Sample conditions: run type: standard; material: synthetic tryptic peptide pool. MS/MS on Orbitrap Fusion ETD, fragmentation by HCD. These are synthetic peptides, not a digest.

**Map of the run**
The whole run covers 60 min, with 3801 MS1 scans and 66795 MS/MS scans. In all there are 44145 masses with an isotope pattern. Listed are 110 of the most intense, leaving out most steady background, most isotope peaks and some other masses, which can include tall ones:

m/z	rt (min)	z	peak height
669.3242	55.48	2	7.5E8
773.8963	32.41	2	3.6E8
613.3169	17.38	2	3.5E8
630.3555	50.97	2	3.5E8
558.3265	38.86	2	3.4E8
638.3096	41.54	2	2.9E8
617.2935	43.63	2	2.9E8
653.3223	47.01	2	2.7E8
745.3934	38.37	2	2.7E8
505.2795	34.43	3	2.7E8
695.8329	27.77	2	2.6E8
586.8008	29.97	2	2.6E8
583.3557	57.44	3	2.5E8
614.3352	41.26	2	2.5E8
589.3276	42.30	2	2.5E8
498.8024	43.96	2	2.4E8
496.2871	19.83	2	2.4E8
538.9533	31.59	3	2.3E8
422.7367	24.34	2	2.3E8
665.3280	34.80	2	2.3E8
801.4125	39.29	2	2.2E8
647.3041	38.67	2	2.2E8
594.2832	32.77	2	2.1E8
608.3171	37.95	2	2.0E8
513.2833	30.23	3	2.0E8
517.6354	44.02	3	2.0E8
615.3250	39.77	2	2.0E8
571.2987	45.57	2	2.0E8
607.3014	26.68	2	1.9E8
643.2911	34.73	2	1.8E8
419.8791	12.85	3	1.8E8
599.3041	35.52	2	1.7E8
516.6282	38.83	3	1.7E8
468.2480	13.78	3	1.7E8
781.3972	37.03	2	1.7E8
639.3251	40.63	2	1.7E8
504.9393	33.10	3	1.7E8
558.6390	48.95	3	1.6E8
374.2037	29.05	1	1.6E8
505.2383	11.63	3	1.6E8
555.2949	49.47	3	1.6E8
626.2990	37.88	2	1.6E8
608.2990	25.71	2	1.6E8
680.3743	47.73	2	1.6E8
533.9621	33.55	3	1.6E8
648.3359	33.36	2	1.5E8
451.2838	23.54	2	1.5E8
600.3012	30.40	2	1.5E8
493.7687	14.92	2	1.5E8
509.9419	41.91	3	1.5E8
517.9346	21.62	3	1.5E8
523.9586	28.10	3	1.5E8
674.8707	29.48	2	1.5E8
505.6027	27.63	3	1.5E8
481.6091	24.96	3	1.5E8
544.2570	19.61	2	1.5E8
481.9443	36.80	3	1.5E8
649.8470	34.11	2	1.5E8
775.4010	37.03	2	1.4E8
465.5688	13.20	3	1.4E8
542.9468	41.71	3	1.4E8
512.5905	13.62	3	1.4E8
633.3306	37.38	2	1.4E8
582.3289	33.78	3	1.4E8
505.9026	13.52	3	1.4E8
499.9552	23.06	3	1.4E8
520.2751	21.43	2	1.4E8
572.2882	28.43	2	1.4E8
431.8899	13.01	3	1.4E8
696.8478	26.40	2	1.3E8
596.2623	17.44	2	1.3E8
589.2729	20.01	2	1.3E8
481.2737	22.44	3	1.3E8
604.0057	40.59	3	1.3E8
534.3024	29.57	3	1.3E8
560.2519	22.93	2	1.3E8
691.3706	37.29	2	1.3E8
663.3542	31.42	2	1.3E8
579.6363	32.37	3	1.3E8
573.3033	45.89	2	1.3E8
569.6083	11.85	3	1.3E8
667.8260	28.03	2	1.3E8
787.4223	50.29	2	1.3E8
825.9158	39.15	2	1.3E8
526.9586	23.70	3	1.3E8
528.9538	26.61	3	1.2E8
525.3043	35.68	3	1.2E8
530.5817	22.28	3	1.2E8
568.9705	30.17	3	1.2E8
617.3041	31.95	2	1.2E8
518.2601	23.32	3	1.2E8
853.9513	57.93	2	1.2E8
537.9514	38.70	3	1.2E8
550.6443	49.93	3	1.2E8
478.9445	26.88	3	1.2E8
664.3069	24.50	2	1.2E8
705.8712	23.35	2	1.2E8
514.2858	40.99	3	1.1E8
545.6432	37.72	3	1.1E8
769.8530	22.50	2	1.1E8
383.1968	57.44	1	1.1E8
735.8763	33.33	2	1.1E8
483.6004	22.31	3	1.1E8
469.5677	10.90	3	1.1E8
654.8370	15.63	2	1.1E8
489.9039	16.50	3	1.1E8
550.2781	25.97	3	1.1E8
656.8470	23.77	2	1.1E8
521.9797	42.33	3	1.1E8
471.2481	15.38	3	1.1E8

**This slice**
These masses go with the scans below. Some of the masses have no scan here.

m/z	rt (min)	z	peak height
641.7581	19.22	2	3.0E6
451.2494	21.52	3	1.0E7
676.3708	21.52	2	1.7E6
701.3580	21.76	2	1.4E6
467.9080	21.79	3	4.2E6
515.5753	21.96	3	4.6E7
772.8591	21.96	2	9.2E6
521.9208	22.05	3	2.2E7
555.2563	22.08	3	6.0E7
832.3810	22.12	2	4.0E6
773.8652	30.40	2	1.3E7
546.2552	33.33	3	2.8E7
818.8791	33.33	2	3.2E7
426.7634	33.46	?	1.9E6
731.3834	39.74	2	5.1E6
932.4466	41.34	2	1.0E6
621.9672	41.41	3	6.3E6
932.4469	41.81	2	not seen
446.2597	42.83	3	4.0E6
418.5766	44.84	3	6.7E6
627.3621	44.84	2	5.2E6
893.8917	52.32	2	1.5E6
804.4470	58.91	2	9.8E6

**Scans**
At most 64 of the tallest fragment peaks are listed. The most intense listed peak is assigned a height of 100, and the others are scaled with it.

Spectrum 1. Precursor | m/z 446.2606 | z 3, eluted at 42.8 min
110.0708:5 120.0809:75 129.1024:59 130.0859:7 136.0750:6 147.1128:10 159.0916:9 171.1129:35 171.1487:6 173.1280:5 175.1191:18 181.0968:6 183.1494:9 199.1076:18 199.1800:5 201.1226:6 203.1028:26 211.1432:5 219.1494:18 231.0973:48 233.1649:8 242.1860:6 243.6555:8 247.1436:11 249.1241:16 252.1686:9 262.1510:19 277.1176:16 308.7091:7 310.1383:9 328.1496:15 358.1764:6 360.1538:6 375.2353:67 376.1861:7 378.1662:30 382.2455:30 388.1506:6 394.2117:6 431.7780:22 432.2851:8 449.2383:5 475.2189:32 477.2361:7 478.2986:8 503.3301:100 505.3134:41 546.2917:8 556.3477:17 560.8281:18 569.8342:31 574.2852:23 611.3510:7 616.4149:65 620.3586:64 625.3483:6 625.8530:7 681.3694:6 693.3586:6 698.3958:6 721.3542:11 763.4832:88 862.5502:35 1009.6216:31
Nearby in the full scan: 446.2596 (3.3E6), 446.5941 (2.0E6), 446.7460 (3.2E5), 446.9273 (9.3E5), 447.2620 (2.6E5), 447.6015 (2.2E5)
Top candidate: PTEFVFLKISR
Confidence: 0.99
Fragment matches: {"F immonium": 120.0809, "a2": 171.1129, "IS-28 internal": 173.1280, "y1": 175.1191, "b2-18": 181.0968, "b2": 199.1076, "IS internal": 201.1226, "TE-28 internal": 203.1028, "FV-28 internal": 219.1494, "TE internal": 231.0973, "LK internal": 242.1860, "y4-17^2": 243.6555, "FV internal": 247.1436, "EF-28 internal": 249.1241, "y4^2": 252.1686, "y2": 262.1510, "EF internal": 277.1176, "y5^2": 308.7091, "b3-18": 310.1383, "b3": 328.1496, "EFV-18 internal": 358.1764, "TEF-18 internal": 360.1538, "y3": 375.2353, "EFV internal": 376.1861, "TEF internal": 378.1662, "y6^2": 382.2455, "FVF internal": 394.2117, "y7^2": 431.7780, "y7^2+i": 432.2851, "b4": 475.2189, "TEFV internal": 477.2361, "y4": 503.3301, "y8^2": 505.3134, "a5": 546.2917, "y9-18^2": 560.8281, "y9^2": 569.8342, "b5": 574.2852, "y10-18^2": 611.3510, "y5": 616.4149, "y10^2": 620.3586, "a6": 693.3586, "b6": 721.3542, "y6": 763.4832, "y7": 862.5502, "y8": 1009.6216}

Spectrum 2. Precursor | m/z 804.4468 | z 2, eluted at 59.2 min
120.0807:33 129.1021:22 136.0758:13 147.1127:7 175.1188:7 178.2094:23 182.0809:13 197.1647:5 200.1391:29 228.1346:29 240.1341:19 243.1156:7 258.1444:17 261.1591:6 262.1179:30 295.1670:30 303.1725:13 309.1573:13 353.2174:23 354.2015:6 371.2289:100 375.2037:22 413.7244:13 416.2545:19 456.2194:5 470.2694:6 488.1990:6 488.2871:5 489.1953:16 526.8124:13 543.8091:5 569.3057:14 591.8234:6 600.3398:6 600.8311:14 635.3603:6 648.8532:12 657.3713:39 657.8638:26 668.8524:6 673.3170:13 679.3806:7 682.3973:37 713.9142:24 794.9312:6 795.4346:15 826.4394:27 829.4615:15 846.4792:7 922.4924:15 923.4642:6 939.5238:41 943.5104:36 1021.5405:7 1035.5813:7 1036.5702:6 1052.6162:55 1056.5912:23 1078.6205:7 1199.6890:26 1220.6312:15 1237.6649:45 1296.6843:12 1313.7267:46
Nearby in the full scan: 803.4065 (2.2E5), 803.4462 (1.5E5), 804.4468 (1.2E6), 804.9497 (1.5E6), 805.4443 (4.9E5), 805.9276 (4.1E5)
Top candidate: KEIPPNFLLFNLY
Confidence: 0.99
Fragment matches: {"F immonium": 120.0807, "Y immonium": 136.0758, "y1": 182.0809, "NL-28 internal": 200.1391, "NL internal": 228.1346, "b2-18": 240.1341, "b2": 258.1444, "FL internal": 261.1591, "NF internal": 262.1179, "y2": 295.1670, "PPN internal": 309.1573, "b3-18": 353.2174, "b3-17": 354.2015, "b3": 371.2289, "NFL internal": 375.2037, "b7^2": 413.7244, "PPNF internal": 456.2194, "b8^2": 470.2694, "NFLL internal": 488.2871, "b9^2": 526.8124, "PPNFL internal": 569.3057, "b10-17^2": 591.8234, "b10^2": 600.3398, "b11-17^2": 648.8532, "b11^2": 657.3713, "b11^2+i": 657.8638, "b6": 679.3806, "PPNFLL internal": 682.3973, "b12^2": 713.9142, "parent-18^2": 795.4346, "b7": 826.4394, "b8-17": 922.4924, "b8": 939.5238, "b9-17": 1035.5813, "b9-17+i": 1036.5702, "b9": 1052.6162, "b10": 1199.6890, "y10-17": 1220.6312, "y10": 1237.6649, "b11-17": 1296.6843, "b11": 1313.7267}

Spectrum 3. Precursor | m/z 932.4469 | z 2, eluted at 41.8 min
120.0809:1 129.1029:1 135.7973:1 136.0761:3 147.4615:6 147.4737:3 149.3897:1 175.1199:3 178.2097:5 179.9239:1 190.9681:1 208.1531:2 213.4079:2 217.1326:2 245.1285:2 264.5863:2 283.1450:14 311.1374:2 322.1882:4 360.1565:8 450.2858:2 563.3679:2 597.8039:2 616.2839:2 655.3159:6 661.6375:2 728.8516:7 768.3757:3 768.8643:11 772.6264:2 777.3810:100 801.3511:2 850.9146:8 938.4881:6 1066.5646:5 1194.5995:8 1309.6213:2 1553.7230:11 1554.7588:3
Top candidate: YFPFDQQNC(cam)TLKFR
Confidence: 0.99
Fragment matches: {"F immonium": 120.0809, "Y immonium": 136.0761, "y1": 175.1199, "FP-28 internal": 217.1326, "FP internal": 245.1285, "a2": 283.1450, "b2": 311.1374, "y2": 322.1882, "PFD internal": 360.1565, "y3": 450.2858, "y4": 563.3679, "y9^2": 597.8039, "y10^2": 655.3159, "y11^2": 728.8516, "y12-18^2": 768.3757, "y12-17^2": 768.8643, "y12^2": 777.3810, "y13^2": 850.9146, "y7": 938.4881, "y8": 1066.5646, "y9": 1194.5995, "y10": 1309.6213, "y12": 1553.7230}

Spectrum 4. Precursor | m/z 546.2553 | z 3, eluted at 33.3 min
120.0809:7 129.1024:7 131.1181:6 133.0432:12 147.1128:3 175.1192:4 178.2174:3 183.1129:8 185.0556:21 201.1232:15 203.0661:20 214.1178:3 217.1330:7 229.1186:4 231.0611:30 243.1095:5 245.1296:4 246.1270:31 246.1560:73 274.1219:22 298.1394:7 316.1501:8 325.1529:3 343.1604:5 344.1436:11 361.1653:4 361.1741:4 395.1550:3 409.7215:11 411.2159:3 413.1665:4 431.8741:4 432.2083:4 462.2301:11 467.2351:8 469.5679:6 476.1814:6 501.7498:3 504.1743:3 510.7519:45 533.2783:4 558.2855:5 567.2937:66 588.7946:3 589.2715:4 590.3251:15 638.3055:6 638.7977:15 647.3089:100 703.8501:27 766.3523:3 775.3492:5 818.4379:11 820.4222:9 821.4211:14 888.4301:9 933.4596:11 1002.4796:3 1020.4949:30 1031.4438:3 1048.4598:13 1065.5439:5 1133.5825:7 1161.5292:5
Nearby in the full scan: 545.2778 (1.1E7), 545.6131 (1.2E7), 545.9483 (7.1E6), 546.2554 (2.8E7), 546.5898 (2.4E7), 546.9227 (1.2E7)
Top candidate: DDLC(cam)LSDLDKTDAR
Confidence: 0.99
Fragment matches: {"C(cam) immonium": 133.0432, "y1": 175.1192, "LS-18 internal": 183.1129, "LS internal": 201.1232, "a2": 203.0661, "DL internal": 229.1186, "b2": 231.0611, "LC(cam)-28 internal": 246.1270, "y2": 246.1560, "LC(cam) internal": 274.1219, "a3": 316.1501, "b3": 344.1436, "y7^2": 409.7215, "y11^3": 431.8741, "y11^3+i": 432.2083, "y4": 462.2301, "y8^2": 467.2351, "y12^3": 469.5679, "a4": 476.1814, "y9-18^2": 501.7498, "b4": 504.1743, "y9^2": 510.7519, "y10-18^2": 558.2855, "y10^2": 567.2937, "y5": 590.3251, "y11-18^2": 638.3055, "y11^2": 647.3089, "y12^2": 703.8501, "y7": 818.4379, "y8": 933.4596, "y9-18": 1002.4796, "y9": 1020.4949, "y10": 1133.5825}

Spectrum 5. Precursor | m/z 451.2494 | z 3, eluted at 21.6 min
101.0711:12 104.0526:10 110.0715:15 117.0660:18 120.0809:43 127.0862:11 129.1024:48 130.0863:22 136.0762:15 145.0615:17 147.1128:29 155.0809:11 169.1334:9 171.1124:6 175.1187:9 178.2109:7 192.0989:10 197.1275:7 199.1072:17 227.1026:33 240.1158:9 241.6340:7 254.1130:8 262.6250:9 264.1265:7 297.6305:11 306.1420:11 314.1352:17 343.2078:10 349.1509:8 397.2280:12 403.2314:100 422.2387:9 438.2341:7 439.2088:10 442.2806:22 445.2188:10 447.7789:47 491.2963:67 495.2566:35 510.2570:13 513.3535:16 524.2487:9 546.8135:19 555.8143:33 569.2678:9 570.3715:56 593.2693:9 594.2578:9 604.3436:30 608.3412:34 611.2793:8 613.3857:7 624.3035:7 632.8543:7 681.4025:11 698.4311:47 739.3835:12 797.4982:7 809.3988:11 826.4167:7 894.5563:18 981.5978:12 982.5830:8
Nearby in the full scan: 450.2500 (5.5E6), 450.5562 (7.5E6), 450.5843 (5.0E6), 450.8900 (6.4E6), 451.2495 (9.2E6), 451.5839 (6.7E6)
Top candidate: SGPESPVQGPRIK
Confidence: 0.99
Fragment matches: {"Q immonium": 101.0711, "a2": 117.0660, "y1-18": 129.1024, "y1-17": 130.0863, "b2": 145.0615, "y1": 147.1128, "PES internal": 314.1352, "y11^3": 403.2314, "y12^3": 422.2387, "y8^2": 447.7789, "y9^2": 491.2963, "PESPV internal": 510.2570, "y4": 513.3535, "y10-18^2": 546.8135, "y10^2": 555.8143, "y5": 570.3715, "y11^2": 604.3436, "y12^2": 632.8543, "y6-17": 681.4025, "y6": 698.4311, "y7": 797.4982, "y8": 894.5563}

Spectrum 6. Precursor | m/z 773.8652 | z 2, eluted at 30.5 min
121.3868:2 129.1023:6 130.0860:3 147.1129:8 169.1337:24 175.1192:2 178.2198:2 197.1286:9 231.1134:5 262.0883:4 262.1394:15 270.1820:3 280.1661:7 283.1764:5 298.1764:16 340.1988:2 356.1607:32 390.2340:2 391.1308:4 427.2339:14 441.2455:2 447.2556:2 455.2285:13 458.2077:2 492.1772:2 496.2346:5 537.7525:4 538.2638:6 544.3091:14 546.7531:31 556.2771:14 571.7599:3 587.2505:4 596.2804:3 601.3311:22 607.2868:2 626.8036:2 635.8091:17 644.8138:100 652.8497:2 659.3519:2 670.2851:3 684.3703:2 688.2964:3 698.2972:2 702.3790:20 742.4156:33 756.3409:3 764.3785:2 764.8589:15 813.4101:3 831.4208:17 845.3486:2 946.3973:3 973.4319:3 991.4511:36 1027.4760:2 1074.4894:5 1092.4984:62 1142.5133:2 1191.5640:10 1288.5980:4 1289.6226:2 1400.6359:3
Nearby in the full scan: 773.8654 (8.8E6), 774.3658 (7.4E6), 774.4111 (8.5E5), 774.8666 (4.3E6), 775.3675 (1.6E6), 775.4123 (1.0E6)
Top candidate: (pyro)-QFPVTC(cam)ETGPGKDK
Confidence: 0.99
Fragment matches: {"y1-18": 129.1023, "y1-17": 130.0860, "y1": 147.1129, "PV-28 internal": 169.1337, "PV internal": 197.1286, "a2": 231.1134, "TC(cam) internal": 262.0883, "y2": 262.1394, "PVT-18 internal": 280.1661, "PGK internal": 283.1764, "PVT internal": 298.1764, "GPGK internal": 340.1988, "b3": 356.1607, "y3": 390.2340, "TC(cam)E internal": 391.1308, "a4": 427.2339, "y4": 447.2556, "b4": 455.2285, "PVTC(cam) internal": 458.2077, "TC(cam)ET internal": 492.1772, "y9^2": 496.2346, "y10-18^2": 537.7525, "b5-18": 538.2638, "y5": 544.3091, "y10^2": 546.7531, "b5": 556.2771, "PVTC(cam)E internal": 587.2505, "y6": 601.3311, "y12-18^2": 635.8091, "y12^2": 644.8138, "y7-18": 684.3703, "PVTC(cam)ET internal": 688.2964, "b6-18": 698.2972, "y7": 702.3790, "parent-18^2": 764.8589, "y8-18": 813.4101, "y8": 831.4208, "b7": 845.3486, "b8": 946.3973, "y9-18": 973.4319, "y9": 991.4511, "y10-18": 1074.4894, "y10": 1092.4984, "y11": 1191.5640}

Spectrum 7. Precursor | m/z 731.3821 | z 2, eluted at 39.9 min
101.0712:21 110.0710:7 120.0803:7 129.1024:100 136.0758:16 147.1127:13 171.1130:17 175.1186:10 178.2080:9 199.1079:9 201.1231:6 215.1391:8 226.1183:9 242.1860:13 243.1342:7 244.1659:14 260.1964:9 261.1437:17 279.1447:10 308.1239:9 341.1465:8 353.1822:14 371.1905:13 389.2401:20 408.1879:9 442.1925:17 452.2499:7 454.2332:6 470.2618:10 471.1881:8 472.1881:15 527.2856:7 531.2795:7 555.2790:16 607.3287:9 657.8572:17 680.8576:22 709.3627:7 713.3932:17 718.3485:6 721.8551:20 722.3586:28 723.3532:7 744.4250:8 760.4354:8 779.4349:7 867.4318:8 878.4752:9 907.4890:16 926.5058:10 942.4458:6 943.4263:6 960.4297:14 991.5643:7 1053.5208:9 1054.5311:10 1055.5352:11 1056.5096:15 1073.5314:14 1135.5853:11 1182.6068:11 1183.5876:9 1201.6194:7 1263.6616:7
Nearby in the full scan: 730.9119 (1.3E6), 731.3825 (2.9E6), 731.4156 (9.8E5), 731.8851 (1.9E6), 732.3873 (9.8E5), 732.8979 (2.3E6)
Top candidate: TPQDIYNQLKIE
Confidence: 0.99
Fragment matches: {"Q immonium": 101.0712, "Y immonium": 136.0758, "a2": 171.1130, "b2": 199.1079, "PQ internal": 226.1183, "LK internal": 242.1860, "y2-18": 243.1342, "y2": 261.1437, "PQD internal": 341.1465, "y3": 389.2401, "b4": 442.1925, "PQDI internal": 454.2332, "a5": 527.2856, "b5": 555.2790, "b11^2": 657.8572, "y11^2": 680.8576, "b6": 718.3485, "y6": 744.4250, "y7": 907.4890, "b8-18": 942.4458, "b8-17": 943.4263, "b8": 960.4297, "b9-17": 1056.5096, "b9": 1073.5314, "y9": 1135.5853, "b10": 1201.6194, "y10": 1263.6616}

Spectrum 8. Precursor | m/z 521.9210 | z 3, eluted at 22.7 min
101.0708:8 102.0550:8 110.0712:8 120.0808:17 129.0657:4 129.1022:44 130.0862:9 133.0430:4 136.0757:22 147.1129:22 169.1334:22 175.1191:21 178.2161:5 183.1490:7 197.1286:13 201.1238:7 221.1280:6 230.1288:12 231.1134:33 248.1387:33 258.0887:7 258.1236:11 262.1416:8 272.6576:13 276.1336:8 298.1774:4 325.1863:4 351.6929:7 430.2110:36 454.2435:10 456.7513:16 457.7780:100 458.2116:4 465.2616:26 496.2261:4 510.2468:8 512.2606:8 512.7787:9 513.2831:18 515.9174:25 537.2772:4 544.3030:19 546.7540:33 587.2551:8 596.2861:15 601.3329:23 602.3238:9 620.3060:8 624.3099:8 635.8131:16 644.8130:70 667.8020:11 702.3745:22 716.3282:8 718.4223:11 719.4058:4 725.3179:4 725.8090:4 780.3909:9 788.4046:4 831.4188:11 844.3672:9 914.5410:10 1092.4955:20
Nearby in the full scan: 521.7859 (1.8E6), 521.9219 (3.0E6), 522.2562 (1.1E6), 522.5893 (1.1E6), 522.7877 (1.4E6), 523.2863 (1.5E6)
Compared with scan 6, the neutral mass is about 17.03 Da heavier. Recurring here: that scan's y5, y6, y7, y8, y9^2, y10, y10^2 and y12^2.
Top candidate: QFPVTC(cam)ETGPGKDK
Confidence: 0.99
Fragment matches: {"a1": 101.0708, "E immonium": 102.0550, "F immonium": 120.0808, "y1-18": 129.1022, "y1-17": 130.0862, "C(cam) immonium": 133.0430, "y1": 147.1129, "PV-28 internal": 169.1334, "PV internal": 197.1286, "VT internal": 201.1238, "a2": 248.1387, "b2-18": 258.1236, "y2": 262.1416, "y5^2": 272.6576, "b2": 276.1336, "PVT internal": 298.1774, "y7^2": 351.6929, "y12^3": 430.2110, "b4-18": 454.2435, "PVTC(cam) internal": 458.2116, "y9^2": 496.2261, "parent-18^3": 515.9174, "y5": 544.3030, "y10^2": 546.7540, "PVTC(cam)E internal": 587.2551, "y11^2": 596.2861, "y6": 601.3329, "y12-18^2": 635.8131, "y12^2": 644.8130, "y7": 702.3745, "y8": 831.4188, "b7-18": 844.3672, "y10": 1092.4955}

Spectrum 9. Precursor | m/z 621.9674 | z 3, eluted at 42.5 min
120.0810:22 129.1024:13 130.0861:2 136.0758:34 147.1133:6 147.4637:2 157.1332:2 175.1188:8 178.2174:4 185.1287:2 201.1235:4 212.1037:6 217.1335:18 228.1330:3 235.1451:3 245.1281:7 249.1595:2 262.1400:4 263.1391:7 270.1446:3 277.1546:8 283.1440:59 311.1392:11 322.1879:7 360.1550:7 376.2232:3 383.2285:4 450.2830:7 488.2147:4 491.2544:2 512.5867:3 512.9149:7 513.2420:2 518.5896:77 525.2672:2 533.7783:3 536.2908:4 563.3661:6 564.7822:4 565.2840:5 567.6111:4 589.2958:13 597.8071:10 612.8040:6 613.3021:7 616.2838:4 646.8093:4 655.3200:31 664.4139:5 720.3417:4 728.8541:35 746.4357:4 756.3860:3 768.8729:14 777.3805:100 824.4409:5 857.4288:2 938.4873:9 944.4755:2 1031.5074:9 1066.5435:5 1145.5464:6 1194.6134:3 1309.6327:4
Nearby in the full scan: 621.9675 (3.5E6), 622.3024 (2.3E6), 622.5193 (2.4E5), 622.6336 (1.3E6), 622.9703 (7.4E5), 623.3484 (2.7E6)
The same neutral mass as scan 3, in a different charge state. The peaks in common include that scan's y7, y8, y9, y9^2, y10, y10^2, y11^2 and y12^2.
Top candidate: YFPFDQQNC(cam)TLKFR
Confidence: 0.99
Fragment matches: {"F immonium": 120.0810, "Y immonium": 136.0758, "y1": 175.1188, "y3-17^2": 217.1335, "FP internal": 245.1281, "a2": 283.1440, "b2": 311.1392, "y2": 322.1879, "PFD internal": 360.1550, "y3": 450.2830, "PFDQ internal": 488.2147, "y12^3": 518.5896, "y8-17^2": 525.2672, "y8^2": 533.7783, "y4": 563.3661, "y13^3": 567.6111, "y9-17^2": 589.2958, "y9^2": 597.8071, "y10-17^2": 646.8093, "y10^2": 655.3200, "y5": 664.4139, "y11-17^2": 720.3417, "y11^2": 728.8541, "y12-17^2": 768.8729, "y12^2": 777.3805, "y6": 824.4409, "y7": 938.4873, "y8": 1066.5435, "y9": 1194.6134, "y10": 1309.6327}

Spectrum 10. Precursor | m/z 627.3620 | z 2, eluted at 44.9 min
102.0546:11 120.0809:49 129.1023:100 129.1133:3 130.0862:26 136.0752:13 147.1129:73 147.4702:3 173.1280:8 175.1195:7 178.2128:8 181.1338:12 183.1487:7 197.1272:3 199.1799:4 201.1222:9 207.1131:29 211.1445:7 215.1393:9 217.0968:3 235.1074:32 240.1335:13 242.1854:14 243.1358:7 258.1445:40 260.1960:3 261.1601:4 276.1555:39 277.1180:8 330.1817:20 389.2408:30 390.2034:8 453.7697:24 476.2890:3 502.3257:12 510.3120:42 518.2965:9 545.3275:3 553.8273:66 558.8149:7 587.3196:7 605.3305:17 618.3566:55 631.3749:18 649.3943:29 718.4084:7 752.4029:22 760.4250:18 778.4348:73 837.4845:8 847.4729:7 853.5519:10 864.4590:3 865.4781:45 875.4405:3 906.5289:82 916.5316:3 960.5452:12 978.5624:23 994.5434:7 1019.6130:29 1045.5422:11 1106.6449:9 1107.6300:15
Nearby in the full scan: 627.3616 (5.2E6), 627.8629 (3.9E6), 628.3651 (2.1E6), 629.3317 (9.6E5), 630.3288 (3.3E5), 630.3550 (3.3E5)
Top candidate: FSIKEFILEK
Confidence: 0.99
Fragment matches: {"E immonium": 102.0546, "F immonium": 120.0809, "y1-18": 129.1023, "y1-17": 130.0862, "y1": 147.1129, "SI-28 internal": 173.1280, "SI internal": 201.1222, "a2": 207.1131, "LE-28 internal": 215.1393, "b2-18": 217.0968, "b2": 235.1074, "IK internal": 242.1854, "LE internal": 243.1358, "y2-18": 258.1445, "FI internal": 261.1601, "y2": 276.1555, "EF internal": 277.1180, "b3-18": 330.1817, "y3": 389.2408, "EFI internal": 390.2034, "y7^2": 453.7697, "b4": 476.2890, "y4": 502.3257, "y8^2": 510.3120, "IKEF internal": 518.2965, "y9^2": 553.8273, "b5-18": 587.3196, "b5": 605.3305, "parent-18^2": 618.3566, "y5-18": 631.3749, "y5": 649.3943, "b6": 752.4029, "y6-18": 760.4250, "y6": 778.4348, "a7": 837.4845, "b7-18": 847.4729, "b7": 865.4781, "y7": 906.5289, "b8-18": 960.5452, "b8": 978.5624, "y8": 1019.6130, "y9": 1106.6449}

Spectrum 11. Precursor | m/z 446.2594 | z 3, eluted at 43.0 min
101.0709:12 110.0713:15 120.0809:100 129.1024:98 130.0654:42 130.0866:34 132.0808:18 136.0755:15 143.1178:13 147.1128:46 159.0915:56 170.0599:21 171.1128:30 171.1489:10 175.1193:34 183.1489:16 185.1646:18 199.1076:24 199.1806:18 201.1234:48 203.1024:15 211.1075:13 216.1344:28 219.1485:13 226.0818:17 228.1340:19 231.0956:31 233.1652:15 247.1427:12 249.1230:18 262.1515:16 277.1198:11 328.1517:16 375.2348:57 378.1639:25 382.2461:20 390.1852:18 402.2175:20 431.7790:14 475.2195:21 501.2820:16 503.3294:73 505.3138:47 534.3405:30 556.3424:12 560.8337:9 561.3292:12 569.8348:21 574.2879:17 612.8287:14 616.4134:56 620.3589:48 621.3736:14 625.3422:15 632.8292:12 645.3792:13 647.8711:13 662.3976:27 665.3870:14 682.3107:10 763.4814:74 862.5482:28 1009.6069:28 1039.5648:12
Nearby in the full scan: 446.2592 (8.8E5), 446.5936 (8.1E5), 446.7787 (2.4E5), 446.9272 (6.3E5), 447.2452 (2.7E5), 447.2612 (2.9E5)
Same precursor as scan 1 and at about the same time. The peaks in common include that scan's y5, y6, y6^2, y7, y7^2, y8^2, y9^2 and y10^2.
Top candidate: PTEFVFLKISR
Confidence: 0.99
Fragment matches: {"F immonium": 120.0809, "a2": 171.1128, "y1": 175.1193, "b2": 199.1076, "IS internal": 201.1234, "TE-28 internal": 203.1024, "FV-28 internal": 219.1485, "TE internal": 231.0956, "FV internal": 247.1427, "EF-28 internal": 249.1230, "y2": 262.1515, "EF internal": 277.1198, "b3": 328.1517, "y3": 375.2348, "TEF internal": 378.1639, "y6^2": 382.2461, "y7^2": 431.7790, "b4": 475.2195, "y4": 503.3294, "y8^2": 505.3138, "y9-18^2": 560.8337, "y9-18^2+i": 561.3292, "y9^2": 569.8348, "b5": 574.2879, "y5": 616.4134, "y10^2": 620.3589, "y6": 763.4814, "y7": 862.5482}

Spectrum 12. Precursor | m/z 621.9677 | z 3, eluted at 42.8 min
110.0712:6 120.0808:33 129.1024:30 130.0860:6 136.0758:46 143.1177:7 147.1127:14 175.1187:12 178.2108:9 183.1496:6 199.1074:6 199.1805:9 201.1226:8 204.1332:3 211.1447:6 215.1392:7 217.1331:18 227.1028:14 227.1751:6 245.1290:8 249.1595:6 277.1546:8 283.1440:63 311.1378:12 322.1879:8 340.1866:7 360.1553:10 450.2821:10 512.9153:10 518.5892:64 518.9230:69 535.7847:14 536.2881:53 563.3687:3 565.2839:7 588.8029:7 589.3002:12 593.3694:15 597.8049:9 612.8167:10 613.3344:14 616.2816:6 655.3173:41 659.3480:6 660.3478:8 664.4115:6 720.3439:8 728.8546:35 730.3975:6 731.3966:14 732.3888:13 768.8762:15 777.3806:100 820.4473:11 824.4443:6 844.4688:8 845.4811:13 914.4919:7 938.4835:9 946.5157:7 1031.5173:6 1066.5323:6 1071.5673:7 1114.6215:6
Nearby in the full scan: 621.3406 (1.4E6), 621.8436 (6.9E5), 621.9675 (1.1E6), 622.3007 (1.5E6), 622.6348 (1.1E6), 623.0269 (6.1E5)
The same precursor as scan 9 and at about the same time. Shared peaks include that scan's y6, y7, y8, y9^2, y10^2, y11^2, y12^2 and y12^3.
Top candidate: YFPFDQQNC(cam)TLKFR
Confidence: 0.99
Fragment matches: {"F immonium": 120.0808, "Y immonium": 136.0758, "y1": 175.1187, "TL internal": 215.1392, "y3-17^2": 217.1331, "FP internal": 245.1290, "a2": 283.1440, "b2": 311.1378, "y2": 322.1879, "PFD internal": 360.1553, "y3": 450.2821, "y12^3": 518.5892, "y12^3+i": 518.9230, "y4": 563.3687, "y9-18^2": 588.8029, "y9-17^2": 589.3002, "y9^2": 597.8049, "parent-17^3": 616.2816, "y10^2": 655.3173, "y5": 664.4115, "y11-17^2": 720.3439, "y11^2": 728.8546, "y12-17^2": 768.8762, "y12^2": 777.3806, "y6": 824.4443, "y7": 938.4835, "y8": 1066.5323}

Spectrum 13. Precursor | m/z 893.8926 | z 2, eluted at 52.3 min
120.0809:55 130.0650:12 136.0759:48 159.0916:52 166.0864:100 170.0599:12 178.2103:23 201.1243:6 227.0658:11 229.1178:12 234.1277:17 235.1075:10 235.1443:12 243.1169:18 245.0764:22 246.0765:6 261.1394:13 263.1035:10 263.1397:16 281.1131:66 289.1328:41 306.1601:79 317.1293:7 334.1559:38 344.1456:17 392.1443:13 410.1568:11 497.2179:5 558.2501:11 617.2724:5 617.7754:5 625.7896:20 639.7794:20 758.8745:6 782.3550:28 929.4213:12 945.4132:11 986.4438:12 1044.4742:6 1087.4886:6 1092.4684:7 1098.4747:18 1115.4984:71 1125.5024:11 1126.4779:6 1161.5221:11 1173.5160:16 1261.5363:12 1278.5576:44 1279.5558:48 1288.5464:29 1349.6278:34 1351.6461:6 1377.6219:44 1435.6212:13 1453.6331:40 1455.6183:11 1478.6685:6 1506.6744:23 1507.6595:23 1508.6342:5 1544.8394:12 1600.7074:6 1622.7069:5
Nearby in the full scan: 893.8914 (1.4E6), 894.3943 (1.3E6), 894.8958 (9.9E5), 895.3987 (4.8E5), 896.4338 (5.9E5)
Top candidate: WFYERFGEYVEDF
Confidence: 0.99
Fragment matches: {"F immonium": 120.0809, "Y immonium": 136.0759, "W immonium": 159.0916, "y1": 166.0864, "VE-28 internal": 201.1243, "ED-18 internal": 227.0658, "VE internal": 229.1178, "YV-28 internal": 235.1443, "ED internal": 245.0764, "ED internal+i": 246.0765, "y2-18": 263.1035, "YV internal": 263.1397, "y2": 281.1131, "a2": 306.1601, "b2": 334.1559, "VED internal": 344.1456, "y3-18": 392.1443, "y3": 410.1568, "b3": 497.2179, "b8^2": 558.2501, "b9^2": 639.7794, "b5": 782.3550, "b6": 929.4213, "b7": 986.4438, "a8": 1087.4886, "b8-17": 1098.4747, "b8": 1115.4984, "y9": 1161.5221, "b9-17": 1261.5363, "b9": 1278.5576, "b9+i": 1279.5558, "a10": 1349.6278, "b10": 1377.6219, "y11-18": 1435.6212, "y11": 1453.6331, "a11": 1478.6685, "b11": 1506.6744, "b11+i": 1507.6595, "y12": 1600.7074}

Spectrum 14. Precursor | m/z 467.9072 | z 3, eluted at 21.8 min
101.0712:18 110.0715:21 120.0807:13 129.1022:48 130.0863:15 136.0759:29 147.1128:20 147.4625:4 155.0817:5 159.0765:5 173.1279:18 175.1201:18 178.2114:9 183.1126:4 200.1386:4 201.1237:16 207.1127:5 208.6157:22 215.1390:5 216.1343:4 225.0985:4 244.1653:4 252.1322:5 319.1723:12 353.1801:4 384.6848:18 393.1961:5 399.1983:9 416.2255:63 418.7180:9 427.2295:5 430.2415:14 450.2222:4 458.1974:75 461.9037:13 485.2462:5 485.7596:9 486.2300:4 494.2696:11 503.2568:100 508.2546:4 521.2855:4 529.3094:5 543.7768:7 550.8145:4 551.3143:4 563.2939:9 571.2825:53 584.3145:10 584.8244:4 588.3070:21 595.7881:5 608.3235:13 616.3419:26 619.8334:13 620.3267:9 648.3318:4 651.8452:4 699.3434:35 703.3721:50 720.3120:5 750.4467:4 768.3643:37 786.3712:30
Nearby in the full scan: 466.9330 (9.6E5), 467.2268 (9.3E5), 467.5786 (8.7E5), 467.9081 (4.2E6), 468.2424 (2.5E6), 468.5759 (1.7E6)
Top candidate: RGEDLQSISPGSR
Confidence: 0.99
Fragment matches: {"Q immonium": 101.0712, "PG internal": 155.0817, "SI-28 internal": 173.1279, "y1": 175.1201, "SI-18 internal": 183.1126, "SI internal": 201.1237, "y4^2": 208.6157, "y5^2": 252.1322, "y3": 319.1723, "b7-18^2": 384.6848, "y4-17": 399.1983, "y4": 416.2255, "b4": 458.1974, "parent-18^3": 461.9037, "y5-18": 485.2462, "y5-17": 486.2300, "y5": 503.2568, "b5": 571.2825, "y6": 616.3419, "b6": 699.3434, "y7": 703.3721, "b7-18": 768.3643, "b7": 786.3712}

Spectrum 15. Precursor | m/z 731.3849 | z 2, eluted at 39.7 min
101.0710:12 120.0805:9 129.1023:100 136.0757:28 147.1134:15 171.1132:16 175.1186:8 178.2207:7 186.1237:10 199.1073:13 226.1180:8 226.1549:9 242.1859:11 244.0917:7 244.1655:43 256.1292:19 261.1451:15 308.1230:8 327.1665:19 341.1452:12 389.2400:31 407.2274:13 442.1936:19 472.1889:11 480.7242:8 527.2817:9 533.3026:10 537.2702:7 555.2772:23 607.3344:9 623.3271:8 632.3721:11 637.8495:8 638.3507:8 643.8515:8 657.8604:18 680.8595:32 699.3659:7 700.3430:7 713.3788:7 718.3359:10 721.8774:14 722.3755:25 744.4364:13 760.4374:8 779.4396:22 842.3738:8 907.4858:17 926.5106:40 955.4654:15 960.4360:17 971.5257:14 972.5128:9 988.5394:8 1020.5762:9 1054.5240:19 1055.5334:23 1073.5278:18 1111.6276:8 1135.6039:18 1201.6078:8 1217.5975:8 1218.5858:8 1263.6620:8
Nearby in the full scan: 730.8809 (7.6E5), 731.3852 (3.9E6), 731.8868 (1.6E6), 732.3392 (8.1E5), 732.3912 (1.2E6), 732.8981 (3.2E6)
The same precursor as scan 7 and at about the same time. The peaks in common include that scan's b11^2, y2, y3, y6, y7, y9, y10 and y11^2.
Top candidate: TPQDIYNQLKIE
Confidence: 0.99
Fragment matches: {"Q immonium": 101.0710, "Y immonium": 136.0757, "a2": 171.1132, "b2": 199.1073, "PQ internal": 226.1180, "LK internal": 242.1859, "QD internal": 244.0917, "y2": 261.1451, "b3": 327.1665, "PQD internal": 341.1452, "y3": 389.2400, "b4": 442.1936, "a5": 527.2817, "b5-18": 537.2702, "b5": 555.2772, "y10-18^2": 623.3271, "b11^2": 657.8604, "y11^2": 680.8595, "b6-18": 700.3430, "b6": 718.3359, "parent-18^2": 722.3755, "y6": 744.4364, "y7": 907.4858, "b8": 960.4360, "y8": 1020.5762, "b9-18": 1055.5334, "b9": 1073.5278, "y9": 1135.6039, "b10": 1201.6078, "y10": 1263.6620}

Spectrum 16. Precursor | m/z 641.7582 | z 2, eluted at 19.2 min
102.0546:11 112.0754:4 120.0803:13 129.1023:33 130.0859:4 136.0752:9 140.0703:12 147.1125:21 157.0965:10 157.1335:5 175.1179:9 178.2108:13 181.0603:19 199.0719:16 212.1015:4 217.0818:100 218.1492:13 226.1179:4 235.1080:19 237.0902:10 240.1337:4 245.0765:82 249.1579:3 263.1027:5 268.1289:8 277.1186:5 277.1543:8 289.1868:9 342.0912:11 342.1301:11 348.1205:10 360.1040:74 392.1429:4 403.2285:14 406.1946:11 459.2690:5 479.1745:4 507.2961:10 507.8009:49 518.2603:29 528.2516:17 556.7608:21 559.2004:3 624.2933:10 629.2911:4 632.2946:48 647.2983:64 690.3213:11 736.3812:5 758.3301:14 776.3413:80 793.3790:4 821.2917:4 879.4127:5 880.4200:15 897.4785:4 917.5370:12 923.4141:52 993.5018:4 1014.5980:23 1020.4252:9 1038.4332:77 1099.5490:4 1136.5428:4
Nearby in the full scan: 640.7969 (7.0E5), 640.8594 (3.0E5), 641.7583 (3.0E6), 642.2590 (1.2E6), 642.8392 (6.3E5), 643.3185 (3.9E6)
Top candidate: DEDFEEDNAAK
Confidence: 0.99
Fragment matches: {"E immonium": 102.0546, "F immonium": 120.0803, "y1-18": 129.1023, "y1-17": 130.0859, "y1": 147.1125, "a2": 217.0818, "y2": 218.1492, "DF-28 internal": 235.1080, "b2": 245.0765, "DF internal": 263.1027, "FE internal": 277.1186, "y3": 289.1868, "b3-18": 342.0912, "b3": 360.1040, "EDF internal": 392.1429, "y4": 403.2285, "y5": 518.2603, "y6-18": 629.2911, "y6": 647.2983, "y7-18": 758.3301, "y7": 776.3413, "y8": 923.4141, "y9-18": 1020.4252, "y9": 1038.4332}

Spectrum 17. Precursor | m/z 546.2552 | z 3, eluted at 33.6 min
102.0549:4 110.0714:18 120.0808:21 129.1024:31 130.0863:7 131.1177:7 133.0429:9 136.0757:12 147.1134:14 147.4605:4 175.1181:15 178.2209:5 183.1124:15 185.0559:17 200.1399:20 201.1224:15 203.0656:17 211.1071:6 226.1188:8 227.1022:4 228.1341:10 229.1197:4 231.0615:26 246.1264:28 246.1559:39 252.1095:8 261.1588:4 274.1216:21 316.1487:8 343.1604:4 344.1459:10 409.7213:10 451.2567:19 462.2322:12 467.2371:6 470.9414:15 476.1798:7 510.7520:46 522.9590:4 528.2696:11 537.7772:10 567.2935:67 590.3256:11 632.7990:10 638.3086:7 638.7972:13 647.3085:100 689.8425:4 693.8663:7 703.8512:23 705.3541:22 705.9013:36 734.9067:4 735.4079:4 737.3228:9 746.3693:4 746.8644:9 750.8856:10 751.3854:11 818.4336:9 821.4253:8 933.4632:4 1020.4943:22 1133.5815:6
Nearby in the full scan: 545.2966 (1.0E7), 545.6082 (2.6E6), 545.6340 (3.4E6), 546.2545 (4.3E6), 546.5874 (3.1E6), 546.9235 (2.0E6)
Same precursor as scan 4 and at about the same time. Recurring here: that scan's y8, y8^2, y9, y9^2, y10, y10^2, y11^2 and y12^2.
Top candidate: DDLC(cam)LSDLDKTDAR
Confidence: 0.99
Fragment matches: {"C(cam) immonium": 133.0429, "y1": 175.1181, "LS-18 internal": 183.1124, "LS internal": 201.1224, "a2": 203.0656, "DL internal": 229.1197, "b2": 231.0615, "LC(cam)-28 internal": 246.1264, "y2": 246.1559, "LC(cam) internal": 274.1216, "a3": 316.1487, "b3": 344.1459, "y7^2": 409.7213, "y4": 462.2322, "y8^2": 467.2371, "C(cam)LSD internal": 476.1798, "y9^2": 510.7520, "y10^2": 567.2935, "y5": 590.3256, "y11-18^2": 638.3086, "y11^2": 647.3085, "y12^2": 703.8512, "y6": 705.3541, "y7": 818.4336, "y8": 933.4632, "y9": 1020.4943, "y10": 1133.5815}

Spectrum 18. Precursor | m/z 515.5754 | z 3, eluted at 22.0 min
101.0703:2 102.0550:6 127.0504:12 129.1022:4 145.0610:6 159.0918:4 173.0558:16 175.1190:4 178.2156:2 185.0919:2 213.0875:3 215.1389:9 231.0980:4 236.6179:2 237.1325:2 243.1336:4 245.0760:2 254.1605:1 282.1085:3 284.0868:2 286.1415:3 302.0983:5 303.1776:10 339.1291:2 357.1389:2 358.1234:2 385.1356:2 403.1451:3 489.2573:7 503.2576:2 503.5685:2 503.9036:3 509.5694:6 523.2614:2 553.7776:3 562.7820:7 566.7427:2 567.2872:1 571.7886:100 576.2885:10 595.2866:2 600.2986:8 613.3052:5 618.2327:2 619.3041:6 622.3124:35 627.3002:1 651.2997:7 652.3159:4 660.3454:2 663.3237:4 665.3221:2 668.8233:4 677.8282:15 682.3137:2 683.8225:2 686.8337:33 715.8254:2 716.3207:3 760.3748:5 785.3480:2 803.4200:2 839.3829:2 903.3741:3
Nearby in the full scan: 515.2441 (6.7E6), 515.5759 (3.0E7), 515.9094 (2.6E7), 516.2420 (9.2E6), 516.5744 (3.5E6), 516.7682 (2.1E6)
Top candidate: GDETPREPSSWGAR
Confidence: 0.99
Fragment matches: {"E immonium": 102.0550, "a2": 145.0610, "W immonium": 159.0918, "b2": 173.0558, "y1": 175.1190, "PS internal": 185.0919, "ET-18 internal": 213.0875, "ET internal": 231.0980, "y4-17^2": 236.6179, "DE internal": 245.0760, "PR internal": 254.1605, "b3-18": 284.0868, "b3": 302.0983, "y3": 303.1776, "b4-18": 385.1356, "b4": 403.1451, "y4": 489.2573, "parent-18^3": 509.5694, "y9^2": 523.2614, "y10-18^2": 562.7820, "PREPS internal": 567.2872, "y10^2": 571.7886, "y5": 576.2885, "y11-18^2": 613.3052, "y11^2": 622.3124, "y6": 663.3237, "y12-18^2": 677.8282, "y12^2": 686.8337, "y7": 760.3748, "b7": 785.3480}

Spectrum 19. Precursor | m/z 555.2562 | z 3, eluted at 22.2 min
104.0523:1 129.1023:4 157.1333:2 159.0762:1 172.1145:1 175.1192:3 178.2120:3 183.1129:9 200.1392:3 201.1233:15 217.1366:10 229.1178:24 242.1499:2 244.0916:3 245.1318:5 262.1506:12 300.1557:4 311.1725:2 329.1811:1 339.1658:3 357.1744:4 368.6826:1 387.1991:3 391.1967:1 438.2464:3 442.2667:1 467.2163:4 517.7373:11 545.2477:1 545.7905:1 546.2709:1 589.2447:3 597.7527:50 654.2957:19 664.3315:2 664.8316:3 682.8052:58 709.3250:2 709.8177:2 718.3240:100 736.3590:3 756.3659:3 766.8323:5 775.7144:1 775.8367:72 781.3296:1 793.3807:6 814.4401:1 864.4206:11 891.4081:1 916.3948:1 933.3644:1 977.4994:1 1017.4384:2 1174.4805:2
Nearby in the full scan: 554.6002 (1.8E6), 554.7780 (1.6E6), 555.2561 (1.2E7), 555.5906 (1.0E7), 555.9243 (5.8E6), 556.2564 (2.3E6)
Top candidate: LDAGLC(cam)TC(cam)PREESR
Confidence: 0.99
Fragment matches: {"y1": 175.1192, "a2": 201.1233, "b2": 229.1178, "AGL internal": 242.1499, "DAG internal": 244.0916, "y2": 262.1506, "b3": 300.1557, "a4": 329.1811, "b4-18": 339.1658, "b4": 357.1744, "y6^2": 387.1991, "y3": 391.1967, "y7^2": 467.2163, "y8^2": 517.7373, "y9-17^2": 589.2447, "y9^2": 597.7527, "y10^2": 654.2957, "y11^2": 682.8052, "y12-18^2": 709.3250, "y12-17^2": 709.8177, "y12^2": 718.3240, "y6-17": 756.3659, "y13-18^2": 766.8323, "y13^2": 775.8367, "y7-17": 916.3948, "y8-17": 1017.4384}

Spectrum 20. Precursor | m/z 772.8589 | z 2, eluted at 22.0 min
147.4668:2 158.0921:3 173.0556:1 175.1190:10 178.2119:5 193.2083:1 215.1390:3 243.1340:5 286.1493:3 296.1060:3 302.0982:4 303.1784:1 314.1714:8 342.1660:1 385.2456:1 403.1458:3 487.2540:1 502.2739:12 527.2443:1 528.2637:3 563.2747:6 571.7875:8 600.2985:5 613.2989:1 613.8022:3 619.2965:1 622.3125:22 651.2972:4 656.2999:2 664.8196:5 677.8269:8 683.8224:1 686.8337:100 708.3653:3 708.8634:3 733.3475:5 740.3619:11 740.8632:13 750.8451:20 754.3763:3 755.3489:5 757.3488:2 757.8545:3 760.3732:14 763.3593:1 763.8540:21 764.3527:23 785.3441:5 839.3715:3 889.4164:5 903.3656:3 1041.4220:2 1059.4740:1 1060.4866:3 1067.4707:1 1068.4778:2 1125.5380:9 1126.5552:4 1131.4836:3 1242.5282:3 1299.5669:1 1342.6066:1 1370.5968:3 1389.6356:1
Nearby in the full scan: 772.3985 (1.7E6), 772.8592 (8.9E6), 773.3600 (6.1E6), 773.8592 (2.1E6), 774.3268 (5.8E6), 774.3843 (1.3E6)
Same neutral mass as scan 18, at another charge and at about the same time. Recurring here: that scan's b4, b7, y1, y3, y7, y10^2, y11^2 and y12^2.
Top candidate: GDETPREPSSWGAR
Confidence: 0.99
Fragment matches: {"y1-17": 158.0921, "b2": 173.0556, "y1": 175.1190, "y3-17": 286.1493, "b3": 302.0982, "y3": 303.1784, "b4": 403.1458, "y10-17^2": 563.2747, "y10^2": 571.7875, "y11-17^2": 613.8022, "y11^2": 622.3125, "b6": 656.2999, "y12-18^2": 677.8269, "y12^2": 686.8337, "a7": 757.3488, "y7": 760.3732, "parent-18^2": 763.8540, "parent-18^2+i": 764.3527, "b7": 785.3441, "y8": 889.4164, "y10-17": 1125.5380, "y10-17+i": 1126.5552, "b11": 1242.5282, "b12": 1299.5669, "a13": 1342.6066, "b13": 1370.5968}

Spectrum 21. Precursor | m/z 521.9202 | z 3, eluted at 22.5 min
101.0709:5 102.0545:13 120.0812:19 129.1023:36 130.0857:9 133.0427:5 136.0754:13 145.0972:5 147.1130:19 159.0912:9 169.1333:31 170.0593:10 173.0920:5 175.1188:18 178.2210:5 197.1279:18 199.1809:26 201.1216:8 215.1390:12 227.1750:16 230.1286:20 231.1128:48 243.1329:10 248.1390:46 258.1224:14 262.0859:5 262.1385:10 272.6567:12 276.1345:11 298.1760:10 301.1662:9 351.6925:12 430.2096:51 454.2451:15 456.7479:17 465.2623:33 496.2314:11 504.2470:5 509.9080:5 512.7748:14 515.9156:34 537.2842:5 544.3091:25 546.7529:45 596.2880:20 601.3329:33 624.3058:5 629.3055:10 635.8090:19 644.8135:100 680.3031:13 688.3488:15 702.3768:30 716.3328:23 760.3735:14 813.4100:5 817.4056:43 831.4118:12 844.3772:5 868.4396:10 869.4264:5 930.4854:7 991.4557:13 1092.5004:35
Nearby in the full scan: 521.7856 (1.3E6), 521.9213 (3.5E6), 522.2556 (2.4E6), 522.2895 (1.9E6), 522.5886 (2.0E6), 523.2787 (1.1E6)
Same precursor as scan 8 and at about the same time. Recurring here: scan 8's y7^2, y8, y9^2, y10, y10^2, y11^2, y12^2 and y12^3.
Top candidate: QFPVTC(cam)ETGPGKDK
Confidence: 0.99
Fragment matches: {"a1": 101.0709, "E immonium": 102.0545, "F immonium": 120.0812, "y1-18": 129.1023, "y1-17": 130.0857, "C(cam) immonium": 133.0427, "y1": 147.1130, "PV-28 internal": 169.1333, "PV internal": 197.1279, "VT internal": 201.1216, "a2": 248.1390, "b2-18": 258.1224, "TC(cam) internal": 262.0859, "y2": 262.1385, "y5^2": 272.6567, "b2": 276.1345, "PVT internal": 298.1760, "y6^2": 301.1662, "y7^2": 351.6925, "y12^3": 430.2096, "b4-18": 454.2451, "y9^2": 496.2314, "parent-18^3": 515.9156, "y5": 544.3091, "y10^2": 546.7529, "y11^2": 596.2880, "y6": 601.3329, "y12-18^2": 635.8090, "y12^2": 644.8135, "y7": 702.3768, "y8-18": 813.4100, "y8": 831.4118, "y9": 991.4557, "y10": 1092.5004}

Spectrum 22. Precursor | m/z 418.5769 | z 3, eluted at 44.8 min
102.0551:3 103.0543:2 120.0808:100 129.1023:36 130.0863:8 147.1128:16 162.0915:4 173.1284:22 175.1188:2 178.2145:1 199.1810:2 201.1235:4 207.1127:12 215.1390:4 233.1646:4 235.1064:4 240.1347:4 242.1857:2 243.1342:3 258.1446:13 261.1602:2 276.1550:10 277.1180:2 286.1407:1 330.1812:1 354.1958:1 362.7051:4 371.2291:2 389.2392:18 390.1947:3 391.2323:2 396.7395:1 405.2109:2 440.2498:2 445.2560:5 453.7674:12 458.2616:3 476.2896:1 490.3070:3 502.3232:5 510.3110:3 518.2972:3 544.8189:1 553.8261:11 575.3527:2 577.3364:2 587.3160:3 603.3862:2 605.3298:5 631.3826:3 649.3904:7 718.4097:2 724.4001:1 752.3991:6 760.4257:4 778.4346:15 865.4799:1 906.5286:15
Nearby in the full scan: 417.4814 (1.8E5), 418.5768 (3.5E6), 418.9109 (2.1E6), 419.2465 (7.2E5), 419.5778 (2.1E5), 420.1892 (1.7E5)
Same neutral mass as scan 10, in a different charge state and at about the same time. Shared peaks include scan 10's y3, y4, y5, y6, y7, y7^2, y8^2 and y9^2.
Top candidate: FSIKEFILEK
Confidence: 0.99
Fragment matches: {"E immonium": 102.0551, "F immonium": 120.0808, "y1-18": 129.1023, "y1-17": 130.0863, "y1": 147.1128, "SI-28 internal": 173.1284, "SI internal": 201.1235, "a2": 207.1127, "LE-28 internal": 215.1390, "FI-28 internal": 233.1646, "b2": 235.1064, "IK internal": 242.1857, "LE internal": 243.1342, "y2-18": 258.1446, "FI internal": 261.1602, "y2": 276.1550, "EF internal": 277.1180, "b3-18": 330.1812, "y3-18": 371.2291, "y3": 389.2392, "KEF internal": 405.2109, "y7-17^2": 445.2560, "y7^2": 453.7674, "SIKE internal": 458.2616, "b4": 476.2896, "y4": 502.3232, "y8^2": 510.3110, "IKEF internal": 518.2972, "y9-18^2": 544.8189, "y9^2": 553.8261, "a5": 577.3364, "b5-18": 587.3160, "b5": 605.3298, "y5-18": 631.3826, "y5": 649.3904, "a6": 724.4001, "b6": 752.3991, "y6-18": 760.4257, "y6": 778.4346, "b7": 865.4799, "y7": 906.5286}

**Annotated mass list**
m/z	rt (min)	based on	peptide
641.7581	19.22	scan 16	DEDFEEDNAAK
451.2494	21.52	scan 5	SGPESPVQGPRIK
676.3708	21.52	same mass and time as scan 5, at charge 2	SGPESPVQGPRIK
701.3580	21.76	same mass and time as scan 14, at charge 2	RGEDLQSISPGSR
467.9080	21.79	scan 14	RGEDLQSISPGSR
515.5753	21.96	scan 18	GDETPREPSSWGAR
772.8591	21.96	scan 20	GDETPREPSSWGAR
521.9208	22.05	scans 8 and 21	QFPVTC(cam)ETGPGKDK
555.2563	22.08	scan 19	LDAGLC(cam)TC(cam)PREESR
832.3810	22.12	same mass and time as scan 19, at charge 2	LDAGLC(cam)TC(cam)PREESR
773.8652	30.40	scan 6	(pyro)-QFPVTC(cam)ETGPGKDK
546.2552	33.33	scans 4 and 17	DDLC(cam)LSDLDKTDAR
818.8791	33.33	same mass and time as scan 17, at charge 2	DDLC(cam)LSDLDKTDAR
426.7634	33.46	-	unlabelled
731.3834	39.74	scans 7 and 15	TPQDIYNQLKIE
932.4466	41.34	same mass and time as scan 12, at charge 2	YFPFDQQNC(cam)TLKFR
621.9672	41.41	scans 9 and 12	YFPFDQQNC(cam)TLKFR
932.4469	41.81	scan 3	YFPFDQQNC(cam)TLKFR
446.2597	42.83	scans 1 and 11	PTEFVFLKISR
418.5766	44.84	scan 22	FSIKEFILEK
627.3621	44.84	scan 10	FSIKEFILEK
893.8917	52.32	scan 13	WFYERFGEYVEDF
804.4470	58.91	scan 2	KEIPPNFLLFNLY